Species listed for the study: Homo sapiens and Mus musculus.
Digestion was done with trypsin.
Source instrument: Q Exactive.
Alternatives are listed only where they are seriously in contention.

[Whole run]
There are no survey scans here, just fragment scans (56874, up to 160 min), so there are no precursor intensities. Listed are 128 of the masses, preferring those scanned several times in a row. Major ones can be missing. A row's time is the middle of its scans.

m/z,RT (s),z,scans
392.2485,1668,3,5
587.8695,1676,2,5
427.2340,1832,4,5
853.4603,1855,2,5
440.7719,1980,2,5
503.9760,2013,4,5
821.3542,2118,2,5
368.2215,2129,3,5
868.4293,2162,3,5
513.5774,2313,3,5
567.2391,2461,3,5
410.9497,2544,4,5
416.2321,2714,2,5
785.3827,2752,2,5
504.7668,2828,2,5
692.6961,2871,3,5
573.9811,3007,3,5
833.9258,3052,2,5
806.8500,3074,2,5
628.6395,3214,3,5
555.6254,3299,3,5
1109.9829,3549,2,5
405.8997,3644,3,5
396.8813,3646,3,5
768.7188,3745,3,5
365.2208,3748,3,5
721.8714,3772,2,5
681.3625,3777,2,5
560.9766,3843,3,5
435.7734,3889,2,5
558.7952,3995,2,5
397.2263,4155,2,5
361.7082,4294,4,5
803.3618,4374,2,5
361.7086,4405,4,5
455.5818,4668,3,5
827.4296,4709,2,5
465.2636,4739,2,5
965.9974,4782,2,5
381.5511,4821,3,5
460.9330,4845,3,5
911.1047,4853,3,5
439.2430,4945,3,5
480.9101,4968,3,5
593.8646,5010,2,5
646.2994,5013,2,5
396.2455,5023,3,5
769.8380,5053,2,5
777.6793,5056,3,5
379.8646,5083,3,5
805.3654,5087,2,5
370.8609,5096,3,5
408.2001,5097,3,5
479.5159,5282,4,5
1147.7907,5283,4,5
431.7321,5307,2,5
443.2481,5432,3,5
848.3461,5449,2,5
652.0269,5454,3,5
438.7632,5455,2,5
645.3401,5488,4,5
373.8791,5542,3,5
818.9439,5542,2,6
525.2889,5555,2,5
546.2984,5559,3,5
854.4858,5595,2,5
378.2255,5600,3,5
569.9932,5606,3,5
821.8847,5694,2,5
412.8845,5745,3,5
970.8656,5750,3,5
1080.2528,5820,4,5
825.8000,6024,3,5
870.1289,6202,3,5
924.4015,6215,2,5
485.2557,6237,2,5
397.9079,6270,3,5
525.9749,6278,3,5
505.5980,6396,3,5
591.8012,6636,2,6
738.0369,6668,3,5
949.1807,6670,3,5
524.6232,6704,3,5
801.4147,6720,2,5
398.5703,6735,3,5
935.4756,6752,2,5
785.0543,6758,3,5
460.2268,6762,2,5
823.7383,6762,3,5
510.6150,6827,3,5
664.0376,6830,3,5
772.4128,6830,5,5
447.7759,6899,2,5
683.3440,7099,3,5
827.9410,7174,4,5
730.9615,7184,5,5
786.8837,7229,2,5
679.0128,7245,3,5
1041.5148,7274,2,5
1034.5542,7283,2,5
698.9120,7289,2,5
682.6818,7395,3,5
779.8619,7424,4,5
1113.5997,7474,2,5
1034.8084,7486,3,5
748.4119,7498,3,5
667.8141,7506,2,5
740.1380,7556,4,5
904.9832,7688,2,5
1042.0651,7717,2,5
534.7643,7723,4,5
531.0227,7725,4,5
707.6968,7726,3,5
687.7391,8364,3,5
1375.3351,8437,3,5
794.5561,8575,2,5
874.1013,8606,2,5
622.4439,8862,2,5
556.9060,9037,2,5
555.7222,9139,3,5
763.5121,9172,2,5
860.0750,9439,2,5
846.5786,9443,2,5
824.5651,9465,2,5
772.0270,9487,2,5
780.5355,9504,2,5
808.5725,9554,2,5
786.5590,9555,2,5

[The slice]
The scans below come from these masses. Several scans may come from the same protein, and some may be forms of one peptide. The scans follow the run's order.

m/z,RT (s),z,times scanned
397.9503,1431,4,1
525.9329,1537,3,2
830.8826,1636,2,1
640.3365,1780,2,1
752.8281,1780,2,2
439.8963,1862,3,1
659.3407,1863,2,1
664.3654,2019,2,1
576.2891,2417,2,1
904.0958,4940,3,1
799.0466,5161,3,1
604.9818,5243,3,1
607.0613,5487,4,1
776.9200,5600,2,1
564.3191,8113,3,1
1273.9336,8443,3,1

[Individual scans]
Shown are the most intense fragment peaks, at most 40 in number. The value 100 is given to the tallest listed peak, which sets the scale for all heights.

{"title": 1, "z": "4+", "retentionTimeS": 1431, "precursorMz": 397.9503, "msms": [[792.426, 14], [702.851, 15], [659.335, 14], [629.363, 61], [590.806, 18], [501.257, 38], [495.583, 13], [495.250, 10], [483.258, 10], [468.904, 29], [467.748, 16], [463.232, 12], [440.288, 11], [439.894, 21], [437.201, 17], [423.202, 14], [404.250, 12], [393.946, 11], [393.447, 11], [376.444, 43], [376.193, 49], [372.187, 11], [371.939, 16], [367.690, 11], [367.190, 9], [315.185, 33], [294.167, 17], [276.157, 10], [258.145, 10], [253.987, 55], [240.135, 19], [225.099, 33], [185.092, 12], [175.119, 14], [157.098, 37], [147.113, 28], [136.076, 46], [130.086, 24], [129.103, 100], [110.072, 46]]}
Explained peaks: 147.11 [y1]; 276.16 [y2]; 404.25 [y3]; 629.36 [y5]; 315.19 [y5²⁺]; 792.43 [y6]; 590.81 [y9²⁺]; 659.34 [y10²⁺]; 439.89 [y10³⁺]; 702.85 [y11²⁺]; 468.90 [y11³⁺]; 501.26 [y12³⁺]; 376.19 [y12⁴⁺]; 185.09 [b2]; 129.10 [y1-H2O]; 130.09 [y1-NH3]; 258.15 [y2-H2O]; 157.10 [a2]; 393.45 [prec-H2O⁴⁺]; 225.10 [internal SH]; 483.26 [internal PQKE]; 110.07 [imm H]; 136.08 [imm Y]; 376.44 [y12⁴⁺ M+1]
Candidate: SPSHMEKYPQKEK
Probability correct: 99%

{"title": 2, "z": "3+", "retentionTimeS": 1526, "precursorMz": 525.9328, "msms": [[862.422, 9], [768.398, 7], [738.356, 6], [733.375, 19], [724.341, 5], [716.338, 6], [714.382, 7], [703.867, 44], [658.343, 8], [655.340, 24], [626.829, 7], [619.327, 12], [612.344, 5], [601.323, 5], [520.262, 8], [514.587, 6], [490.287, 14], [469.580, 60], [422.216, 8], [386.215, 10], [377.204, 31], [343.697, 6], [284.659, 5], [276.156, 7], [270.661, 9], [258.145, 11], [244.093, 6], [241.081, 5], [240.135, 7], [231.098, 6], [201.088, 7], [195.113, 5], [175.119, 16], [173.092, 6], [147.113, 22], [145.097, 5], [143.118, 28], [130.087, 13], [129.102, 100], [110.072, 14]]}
Explained peaks: 147.11 [y1]; 276.16 [y2]; 377.20 [y3]; 490.29 [y4]; 619.33 [y5]; 733.38 [y6]; 862.42 [y7]; 129.10 [b2²⁺]; 714.38 [b6]; 422.22 [b7²⁺]; 130.09 [y1-NH3]; 258.15 [y2-H2O]; 601.32 [y5-H2O]; 284.66 [b5-NH3²⁺]; 520.26 [prec-NH3³⁺]; 173.09 [internal EA-CO]; 201.09 [internal EA]; 231.10 [internal TE]; 244.09 [internal EN]
Candidate: KKQEAEENEITEK
Probability correct: 99%

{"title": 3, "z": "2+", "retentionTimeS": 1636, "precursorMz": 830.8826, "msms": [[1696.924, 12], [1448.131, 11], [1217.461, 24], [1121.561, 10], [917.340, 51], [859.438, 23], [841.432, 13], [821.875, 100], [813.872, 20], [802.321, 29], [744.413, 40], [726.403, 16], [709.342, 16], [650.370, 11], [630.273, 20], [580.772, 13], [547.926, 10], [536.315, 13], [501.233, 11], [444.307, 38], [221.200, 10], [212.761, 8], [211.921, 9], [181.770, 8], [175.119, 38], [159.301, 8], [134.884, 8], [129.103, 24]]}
Explained peaks: 175.12 [y1]; 444.31 [y3]; 744.41 [y6]; 859.44 [y7]; 580.77 [y10²⁺]; 709.34 [y12²⁺]; 501.23 [b5]; 630.27 [b6]; 802.32 [b8]; 917.34 [b9]; 1217.46 [b12]; 726.40 [y6-H2O]; 841.43 [y7-H2O]; 821.88 [prec-H2O²⁺]
Candidate: GGEKEEGDDGQDLRR
Probability correct: 99%

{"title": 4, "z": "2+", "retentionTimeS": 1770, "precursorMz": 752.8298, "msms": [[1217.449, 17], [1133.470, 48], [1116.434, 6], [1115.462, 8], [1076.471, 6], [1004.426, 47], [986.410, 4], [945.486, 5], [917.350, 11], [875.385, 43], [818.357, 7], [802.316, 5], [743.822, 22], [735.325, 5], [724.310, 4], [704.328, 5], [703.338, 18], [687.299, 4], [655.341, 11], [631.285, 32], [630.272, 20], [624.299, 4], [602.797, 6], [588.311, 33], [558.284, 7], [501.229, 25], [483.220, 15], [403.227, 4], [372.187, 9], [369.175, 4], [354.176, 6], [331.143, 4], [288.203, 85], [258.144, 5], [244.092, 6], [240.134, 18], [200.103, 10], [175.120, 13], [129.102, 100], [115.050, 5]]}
Relative to scan 3, this peptide measures about 156.11 Da lighter. Shared peaks include that scan's b5, b6, b8, b9, b12 and y1. Shifted by that mass, divided by the ion's charge: scan 3's y3 to 288.20 (y2 here), y6 to 588.31 (y5 here), y7 to 703.34 (y6 here), y12²⁺ to 631.29 (y11²⁺ here).
Explained peaks: 175.12 [y1]; 288.20 [y2]; 403.23 [y3]; 588.31 [y5]; 703.34 [y6]; 818.36 [y7]; 875.39 [y8]; 1004.43 [y9]; 1133.47 [y10]; 631.29 [y11²⁺]; 724.31 [y13²⁺]; 115.05 [b2]; 244.09 [b3]; 372.19 [b4]; 501.23 [b5]; 630.27 [b6]; 687.30 [b7]; 802.32 [b8]; 917.35 [b9]; 1217.45 [b12]; 986.41 [y9-H2O]; 1115.46 [y10-H2O]; 1116.43 [y10-NH3]; 354.18 [b4-H2O]; 483.22 [b5-H2O]; 743.82 [prec-H2O²⁺]; 240.13 [internal EK-H2O]; 258.14 [internal EK]
Candidate: GGEKEEGDDGQDLR
Probability correct: 99%

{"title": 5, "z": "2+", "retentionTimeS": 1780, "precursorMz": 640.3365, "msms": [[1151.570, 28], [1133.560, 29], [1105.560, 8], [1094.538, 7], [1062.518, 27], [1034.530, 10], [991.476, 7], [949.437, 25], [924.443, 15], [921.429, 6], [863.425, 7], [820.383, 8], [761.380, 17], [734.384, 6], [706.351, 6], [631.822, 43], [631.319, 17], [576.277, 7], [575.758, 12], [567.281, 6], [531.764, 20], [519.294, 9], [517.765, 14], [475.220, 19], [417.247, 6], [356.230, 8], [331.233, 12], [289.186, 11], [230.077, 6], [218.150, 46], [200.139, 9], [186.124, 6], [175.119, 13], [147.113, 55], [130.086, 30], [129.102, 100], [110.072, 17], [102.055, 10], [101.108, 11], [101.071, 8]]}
Explained peaks: 147.11 [y1]; 218.15 [y2]; 289.19 [y3]; 417.25 [y4]; 761.38 [y7]; 924.44 [y8]; 1094.54 [y10]; 1151.57 [y11]; 186.12 [b2]; 356.23 [b4]; 519.29 [b5]; 734.38 [b7]; 863.43 [b8]; 991.48 [b9]; 1062.52 [b10]; 531.76 [b10²⁺]; 1133.56 [b11]; 567.28 [b11²⁺]; 129.10 [y1-H2O]; 130.09 [y1-NH3]; 200.14 [y2-H2O]; 101.11 [a1]; 1034.53 [a10]; 1105.56 [a11]; 631.82 [prec-NH3²⁺]; 101.07 [imm Q]; 102.06 [imm E]
Candidate: KGGLYSQEQAAK
Probability correct: 99%

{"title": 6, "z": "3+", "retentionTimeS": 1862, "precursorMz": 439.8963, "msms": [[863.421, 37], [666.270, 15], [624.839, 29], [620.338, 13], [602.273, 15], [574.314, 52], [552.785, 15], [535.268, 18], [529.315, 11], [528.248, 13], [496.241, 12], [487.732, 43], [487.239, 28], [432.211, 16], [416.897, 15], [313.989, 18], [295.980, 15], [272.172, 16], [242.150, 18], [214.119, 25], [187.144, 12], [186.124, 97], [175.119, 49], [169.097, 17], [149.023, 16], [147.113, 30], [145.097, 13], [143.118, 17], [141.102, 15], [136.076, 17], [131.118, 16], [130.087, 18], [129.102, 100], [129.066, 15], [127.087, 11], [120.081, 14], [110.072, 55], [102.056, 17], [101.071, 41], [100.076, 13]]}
Explained peaks: 175.12 [y1]; 620.34 [y5]; 863.42 [y8]; 432.21 [y8²⁺]; 496.24 [y9²⁺]; 552.79 [y10²⁺]; 214.12 [b2]; 487.24 [y9-H2O²⁺]; 487.73 [y9-NH3²⁺]; 186.12 [a2]; 101.07 [imm Q]; 102.06 [imm E]
Candidate: NVLQGGESTKER
Probability correct: 90%

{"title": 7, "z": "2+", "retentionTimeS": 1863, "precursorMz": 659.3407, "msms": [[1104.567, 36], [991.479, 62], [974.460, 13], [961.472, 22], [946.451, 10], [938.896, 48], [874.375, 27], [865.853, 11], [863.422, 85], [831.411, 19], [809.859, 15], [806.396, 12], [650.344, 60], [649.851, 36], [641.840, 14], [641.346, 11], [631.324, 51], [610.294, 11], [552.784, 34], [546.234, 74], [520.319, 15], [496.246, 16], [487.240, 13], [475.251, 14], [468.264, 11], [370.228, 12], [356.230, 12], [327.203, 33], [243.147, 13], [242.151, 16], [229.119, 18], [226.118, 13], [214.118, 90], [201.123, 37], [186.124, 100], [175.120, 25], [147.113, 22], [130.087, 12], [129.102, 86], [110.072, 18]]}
The same neutral mass as scan 6, at another charge and at about the same time. Shared peaks include scan 6's b2, y1, y8, y9²⁺ and y10²⁺.
Explained peaks: 175.12 [y1]; 806.40 [y7]; 863.42 [y8]; 991.48 [y9]; 496.25 [y9²⁺]; 1104.57 [y10]; 552.78 [y10²⁺]; 214.12 [b2]; 327.20 [b3]; 974.46 [y9-NH3]; 487.24 [y9-H2O²⁺]; 186.12 [a2]; 650.34 [prec-H2O²⁺]; 242.15 [internal LQ]
Candidate: NVLQGGESTKER
Probability correct: 90%

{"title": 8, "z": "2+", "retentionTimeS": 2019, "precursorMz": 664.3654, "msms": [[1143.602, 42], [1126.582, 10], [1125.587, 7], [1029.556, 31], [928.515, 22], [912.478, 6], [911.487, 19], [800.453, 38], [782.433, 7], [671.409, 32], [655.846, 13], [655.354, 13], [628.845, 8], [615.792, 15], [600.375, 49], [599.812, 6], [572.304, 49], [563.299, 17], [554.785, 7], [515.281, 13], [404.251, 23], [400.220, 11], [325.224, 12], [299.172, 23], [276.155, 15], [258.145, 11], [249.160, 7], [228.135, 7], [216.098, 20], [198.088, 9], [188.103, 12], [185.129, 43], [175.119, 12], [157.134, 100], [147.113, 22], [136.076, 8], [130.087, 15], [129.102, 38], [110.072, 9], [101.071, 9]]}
Explained peaks: 147.11 [y1]; 276.16 [y2]; 404.25 [y3]; 600.38 [y5]; 671.41 [y6]; 800.45 [y7]; 928.52 [y8]; 1029.56 [y9]; 515.28 [y9²⁺]; 1143.60 [y10]; 572.30 [y10²⁺]; 628.85 [y11²⁺]; 185.13 [b2]; 299.17 [b3]; 400.22 [b4]; 129.10 [y1-H2O]; 130.09 [y1-NH3]; 258.15 [y2-H2O]; 911.49 [y8-NH3]; 1125.59 [y10-H2O]; 1126.58 [y10-NH3]; 563.30 [y10-H2O²⁺]; 157.13 [a2]; 655.35 [prec-H2O²⁺]; 655.85 [prec-NH3²⁺]; 188.10 [internal NT-CO]; 198.09 [internal NT-H2O]; 216.10 [internal NT]; 228.14 [internal IN]; 325.22 [internal PVK]; 101.07 [imm Q]
Candidate: AINTQEAPVKEK
Probability correct: 99%

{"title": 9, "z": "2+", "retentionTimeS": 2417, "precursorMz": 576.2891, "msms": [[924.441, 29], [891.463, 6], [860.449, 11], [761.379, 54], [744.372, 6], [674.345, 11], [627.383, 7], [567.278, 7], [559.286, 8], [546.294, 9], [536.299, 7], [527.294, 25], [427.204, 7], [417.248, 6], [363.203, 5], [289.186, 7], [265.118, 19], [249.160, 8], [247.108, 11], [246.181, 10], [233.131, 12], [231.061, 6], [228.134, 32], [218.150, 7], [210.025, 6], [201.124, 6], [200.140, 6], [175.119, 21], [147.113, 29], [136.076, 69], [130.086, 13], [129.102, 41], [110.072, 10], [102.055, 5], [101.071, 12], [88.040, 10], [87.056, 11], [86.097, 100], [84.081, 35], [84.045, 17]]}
Compared with scan 5, the neutral mass is about 128.09 Da lighter. The peaks in common include that scan's y1, y2, y3, y4, y7 and y8. Shifted by that mass: scan 5's b4 to 228.13 (b3 here).
Explained peaks: 147.11 [y1]; 218.15 [y2]; 289.19 [y3]; 417.25 [y4]; 674.35 [y6]; 761.38 [y7]; 924.44 [y8]; 228.13 [b3]; 129.10 [y1-H2O]; 130.09 [y1-NH3]; 201.12 [y2-NH3]; 87.06 [a2]; 200.14 [a3]; 567.28 [prec-H2O²⁺]; 84.05 [imm E-H2O]; 84.08 [imm K-NH3]; 86.10 [imm L/I]; 101.07 [imm Q]; 102.06 [imm E]; 136.08 [imm Y]
Candidate: GGLYSQEQAAK
Probability correct: 99%

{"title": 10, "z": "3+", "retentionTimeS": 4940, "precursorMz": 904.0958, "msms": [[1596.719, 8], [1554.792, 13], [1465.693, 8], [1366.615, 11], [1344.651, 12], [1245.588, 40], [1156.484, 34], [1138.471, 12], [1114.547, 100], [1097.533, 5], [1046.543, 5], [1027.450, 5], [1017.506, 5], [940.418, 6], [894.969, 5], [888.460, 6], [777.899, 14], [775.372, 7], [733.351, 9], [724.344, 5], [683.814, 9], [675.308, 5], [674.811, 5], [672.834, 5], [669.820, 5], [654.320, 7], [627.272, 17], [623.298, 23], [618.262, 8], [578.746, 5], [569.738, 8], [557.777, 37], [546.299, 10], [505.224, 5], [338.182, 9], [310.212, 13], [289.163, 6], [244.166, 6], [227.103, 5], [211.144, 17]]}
Explained peaks: 289.16 [y2]; 546.30 [y4]; 775.37 [y6]; 888.46 [y7]; 1017.51 [y8]; 1114.55 [y9]; 557.78 [y9²⁺]; 1245.59 [y10]; 623.30 [y10²⁺]; 1344.65 [y11]; 672.83 [y11²⁺]; 1554.79 [y13]; 777.90 [y13²⁺]; 338.18 [b3]; 654.32 [b6]; 940.42 [b9]; 1027.45 [b10]; 1156.48 [b11]; 578.75 [b11²⁺]; 627.27 [b12²⁺]; 1366.62 [b13]; 683.81 [b13²⁺]; 1465.69 [b14]; 733.35 [b14²⁺]; 1596.72 [b15]; 1097.53 [y9-NH3]; 505.22 [b10-H2O²⁺]; 1138.47 [b11-H2O]; 569.74 [b11-H2O²⁺]; 618.26 [b12-H2O²⁺]; 674.81 [b13-H2O²⁺]; 675.31 [b13-NH3²⁺]; 724.34 [b14-H2O²⁺]; 211.14 [internal PL]; 227.10 [internal EP]; 310.21 [internal PLV]
Candidate: SLHTNTN(+0.98)GNSEPLVMPEINDKENR
Probability correct: 70%
Alternative assignments: SLHTNTNGN(+0.98)SEPLVMPEINDKENR, 20%
Localization is not certain.

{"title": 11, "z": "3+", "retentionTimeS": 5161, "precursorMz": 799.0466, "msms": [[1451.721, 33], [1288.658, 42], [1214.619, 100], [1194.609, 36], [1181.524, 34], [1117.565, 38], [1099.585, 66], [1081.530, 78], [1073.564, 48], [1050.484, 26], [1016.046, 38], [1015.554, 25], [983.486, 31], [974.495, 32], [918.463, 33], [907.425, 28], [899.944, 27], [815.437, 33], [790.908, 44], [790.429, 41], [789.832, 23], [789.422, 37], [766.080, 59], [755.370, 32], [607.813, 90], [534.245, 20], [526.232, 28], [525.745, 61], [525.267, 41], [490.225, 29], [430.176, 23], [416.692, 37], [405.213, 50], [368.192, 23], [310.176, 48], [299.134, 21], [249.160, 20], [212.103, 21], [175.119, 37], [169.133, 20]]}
Explained peaks: 907.43 [y7]; 1117.57 [y9]; 1214.62 [y10]; 607.81 [y10²⁺]; 983.49 [y17²⁺]; 755.37 [y20³⁺]; 430.18 [b4]; 416.69 [b8²⁺]; 490.23 [b9²⁺]; 1050.48 [b10]; 525.75 [b10²⁺]; 1181.52 [b11]; 299.13 [internal PNS]
Candidate: MPNSPAPHFAMPPIHEDHLEK
Probability correct: 90%
Another precursor seems to contribute: LREFEEGLVSQYK [z=2] - 310.18 [y2]; 525.27 [y4]; 974.50 [b8]; 1073.56 [b9]; 1288.66 [b11]; 1451.72 [b12]

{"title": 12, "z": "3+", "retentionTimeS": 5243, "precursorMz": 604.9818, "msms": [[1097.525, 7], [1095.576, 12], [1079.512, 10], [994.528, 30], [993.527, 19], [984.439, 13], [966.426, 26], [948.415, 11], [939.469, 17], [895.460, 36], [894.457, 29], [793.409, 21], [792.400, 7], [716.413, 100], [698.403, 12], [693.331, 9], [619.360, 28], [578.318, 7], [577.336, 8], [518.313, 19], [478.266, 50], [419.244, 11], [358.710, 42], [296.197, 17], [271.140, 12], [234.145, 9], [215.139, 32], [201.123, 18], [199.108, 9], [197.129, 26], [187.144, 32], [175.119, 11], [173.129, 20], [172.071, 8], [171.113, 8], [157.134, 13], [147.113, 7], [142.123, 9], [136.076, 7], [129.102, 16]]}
Explained peaks: 175.12 [y1]; 419.24 [y3]; 518.31 [y4]; 619.36 [y5]; 716.41 [y6]; 358.71 [y6²⁺]; 984.44 [b10]; 1097.53 [b11]; 698.40 [y6-H2O]; 966.43 [b10-H2O]; 1079.51 [b11-H2O]
Candidate: GSLQAHDTSSLPTVIMR
Probability correct: 90%
Another precursor seems to contribute: ITVTSEVPFSK [z=2] - 147.11 [y1]; 215.14 [b2]; 234.15 [y2]; 478.27 [y4]; 577.34 [y5]; 793.41 [y7]; 894.46 [y8]; 993.53 [y9]

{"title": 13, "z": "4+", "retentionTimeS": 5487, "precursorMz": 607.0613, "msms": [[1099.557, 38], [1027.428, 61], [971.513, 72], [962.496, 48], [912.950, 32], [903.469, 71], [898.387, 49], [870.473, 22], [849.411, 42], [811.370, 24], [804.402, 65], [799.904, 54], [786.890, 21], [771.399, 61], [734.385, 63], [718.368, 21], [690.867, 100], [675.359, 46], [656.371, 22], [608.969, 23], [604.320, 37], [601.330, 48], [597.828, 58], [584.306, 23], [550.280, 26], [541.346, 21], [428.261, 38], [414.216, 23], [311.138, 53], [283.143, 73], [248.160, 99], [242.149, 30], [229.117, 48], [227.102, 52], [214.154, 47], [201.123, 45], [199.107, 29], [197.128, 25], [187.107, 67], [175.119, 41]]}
Explained peaks: 248.16 [y2]; 718.37 [y6]; 849.41 [y7]; 962.50 [y8]; 1099.56 [y9]; 550.28 [y9²⁺]; 690.87 [y12²⁺]; 734.39 [y13²⁺]; 799.90 [y14²⁺]; 912.95 [y16²⁺]; 608.97 [y16³⁺]; 601.33 [b5]; 414.22 [b7²⁺]; 584.31 [b5-NH3]
Candidate: KKESQPEMSPALHLMQNLDTK
Probability correct: 90%

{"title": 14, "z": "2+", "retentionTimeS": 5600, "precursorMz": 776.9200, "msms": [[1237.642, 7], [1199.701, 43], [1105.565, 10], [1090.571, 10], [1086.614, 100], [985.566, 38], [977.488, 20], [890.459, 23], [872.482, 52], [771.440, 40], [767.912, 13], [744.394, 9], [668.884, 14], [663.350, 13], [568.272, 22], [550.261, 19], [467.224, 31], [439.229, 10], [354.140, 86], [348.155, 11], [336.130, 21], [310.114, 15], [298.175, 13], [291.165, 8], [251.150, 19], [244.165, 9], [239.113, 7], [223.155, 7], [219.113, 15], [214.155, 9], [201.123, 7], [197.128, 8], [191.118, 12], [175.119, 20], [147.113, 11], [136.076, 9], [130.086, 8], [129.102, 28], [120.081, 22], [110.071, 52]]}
Explained peaks: 175.12 [y1]; 771.44 [y7]; 872.48 [y8]; 985.57 [y9]; 1086.61 [y10]; 1199.70 [y11]; 668.88 [y12²⁺]; 354.14 [b3]; 467.22 [b4]; 568.27 [b5]; 336.13 [b3-H2O]; 550.26 [b5-H2O]; 663.35 [b6-H2O]; 439.23 [a4]; 767.91 [prec-H2O²⁺]; 201.12 [internal TV]; 223.16 [internal HL-CO]; 239.11 [internal TH]; 251.15 [internal HL]; 298.18 [internal PTV]; 110.07 [imm H]
Candidate: DTHLTITPTVLGER
Probability correct: 99%

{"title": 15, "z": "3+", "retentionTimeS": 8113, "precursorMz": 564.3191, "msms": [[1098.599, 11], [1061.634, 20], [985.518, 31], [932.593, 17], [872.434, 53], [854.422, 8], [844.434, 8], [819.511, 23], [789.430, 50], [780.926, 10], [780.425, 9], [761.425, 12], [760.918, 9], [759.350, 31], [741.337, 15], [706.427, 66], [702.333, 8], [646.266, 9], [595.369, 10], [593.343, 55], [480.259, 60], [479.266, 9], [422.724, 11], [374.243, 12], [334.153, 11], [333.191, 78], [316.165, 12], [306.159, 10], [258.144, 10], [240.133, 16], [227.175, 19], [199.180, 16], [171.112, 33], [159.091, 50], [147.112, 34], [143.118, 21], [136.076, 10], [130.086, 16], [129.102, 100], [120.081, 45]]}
Explained peaks: 147.11 [y1]; 333.19 [y2]; 480.26 [y3]; 593.34 [y4]; 706.43 [y5]; 819.51 [y6]; 932.59 [y7]; 1061.63 [y8]; 595.37 [y9²⁺]; 760.92 [y12²⁺]; 789.43 [y13²⁺]; 171.11 [b2]; 258.14 [b3]; 759.35 [b7]; 872.43 [b8]; 985.52 [b9]; 1098.60 [b10]; 129.10 [y1-H2O]; 130.09 [y1-NH3]; 316.17 [y2-NH3]; 780.43 [y13-H2O²⁺]; 240.13 [b3-H2O]; 741.34 [b7-H2O]; 854.42 [b8-H2O]; 143.12 [a2]; 844.43 [a8]; 199.18 [internal LI-CO]; 227.18 [internal LI]; 306.16 [internal FW-CO]; 334.15 [internal FW]; 374.24 [internal LLF]; 120.08 [imm F]; 159.09 [imm W]; 761.43 [y12²⁺ M+1]; 780.93 [y13-H2O²⁺ M+1]
Candidate: LGSDEKELILLFWK
Probability correct: 99%

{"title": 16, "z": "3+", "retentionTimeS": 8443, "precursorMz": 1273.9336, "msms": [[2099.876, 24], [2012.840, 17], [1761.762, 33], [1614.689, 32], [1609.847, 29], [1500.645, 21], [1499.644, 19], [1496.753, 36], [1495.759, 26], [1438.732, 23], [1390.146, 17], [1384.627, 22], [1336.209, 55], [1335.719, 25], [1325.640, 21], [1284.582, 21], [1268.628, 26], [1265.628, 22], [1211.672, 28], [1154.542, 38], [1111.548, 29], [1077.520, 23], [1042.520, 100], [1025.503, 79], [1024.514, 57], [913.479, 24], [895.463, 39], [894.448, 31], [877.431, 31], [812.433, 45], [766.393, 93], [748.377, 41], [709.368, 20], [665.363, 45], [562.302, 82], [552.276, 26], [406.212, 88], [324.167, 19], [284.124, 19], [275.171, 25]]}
Explained peaks: 275.17 [y2]; 406.21 [y3]; 562.30 [y5]; 709.37 [y6]; 766.39 [y7]; 894.45 [y8]; 1025.50 [y9]; 1154.54 [y10]; 1384.63 [y12]; 1499.64 [y13]; 1614.69 [y14]; 1761.76 [y15]; 324.17 [b3]; 552.28 [b5]; 665.36 [b6]; 812.43 [b7]; 913.48 [b8]; 1042.52 [b9]; 1268.63 [b11]; 1325.64 [b12]; 1438.73 [b13]; 1495.76 [b14]; 748.38 [b14²⁺]; 877.43 [y8-NH3]; 895.46 [b8-H2O]; 1024.51 [b9-H2O]; 284.12 [internal PEG]; 1496.75 [b14 M+1]; 1500.65 [y13 M+1]
Candidate: VSHIDLFTEPEGLGILSSYFDDTEEMQGFGVMQK
Probability correct: 99%

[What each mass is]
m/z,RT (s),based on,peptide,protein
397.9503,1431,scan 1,SPSHMEKYPQKEK,CRYBG1
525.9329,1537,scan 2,KKQEAEENEITEK,USP8
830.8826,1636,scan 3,GGEKEEGDDGQDLRR,AKAP13
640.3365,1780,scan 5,KGGLYSQEQAAK,GNL3L
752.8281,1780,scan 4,GGEKEEGDDGQDLR,AKAP13
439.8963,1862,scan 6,NVLQGGESTKER,AKAP13
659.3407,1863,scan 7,NVLQGGESTKER,AKAP13
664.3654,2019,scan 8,AINTQEAPVKEK,HIP1R
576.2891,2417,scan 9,GGLYSQEQAAK,GNL3L
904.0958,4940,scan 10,SLHTNTN(+0.98)GNSEPLVMPEINDKENR (site uncertain),CRYBG1
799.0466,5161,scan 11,MPNSPAPHFAMPPIHEDHLEK,CRYBG1
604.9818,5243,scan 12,GSLQAHDTSSLPTVIMR,AKAP13
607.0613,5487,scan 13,KKESQPEMSPALHLMQNLDTK,CRYBG1
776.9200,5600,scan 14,DTHLTITPTVLGER,SHPK
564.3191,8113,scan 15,LGSDEKELILLFWK,ESRP1
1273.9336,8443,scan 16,VSHIDLFTEPEGLGILSSYFDDTEEMQGFGVMQK,CRYBG1

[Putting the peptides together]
- Scans 1, 10, 11, 13 and 16: 5 peptides of Beta/gamma crystallin domain-containing protein 1 (CRYBG1, Q9Y4K1). These scans cover residues 1130-1150, 1164-1184, 1202-1225, 1326-1338 and 1530-1563 of its 2131 residues.
- Scans 3, 4, 6, 7 and 12: 4 peptides of A-kinase anchor protein 13 (AKAP13, Q12802). These scans cover residues 496-507, 1848-1864 and 2481-2495 of its 2813 residues.
- Scans 5 and 9: 2 peptides of Guanine nucleotide-binding protein-like 3-like protein (GNL3L, Q9NVN8). These scans cover residues 375-386 of its 582 residues.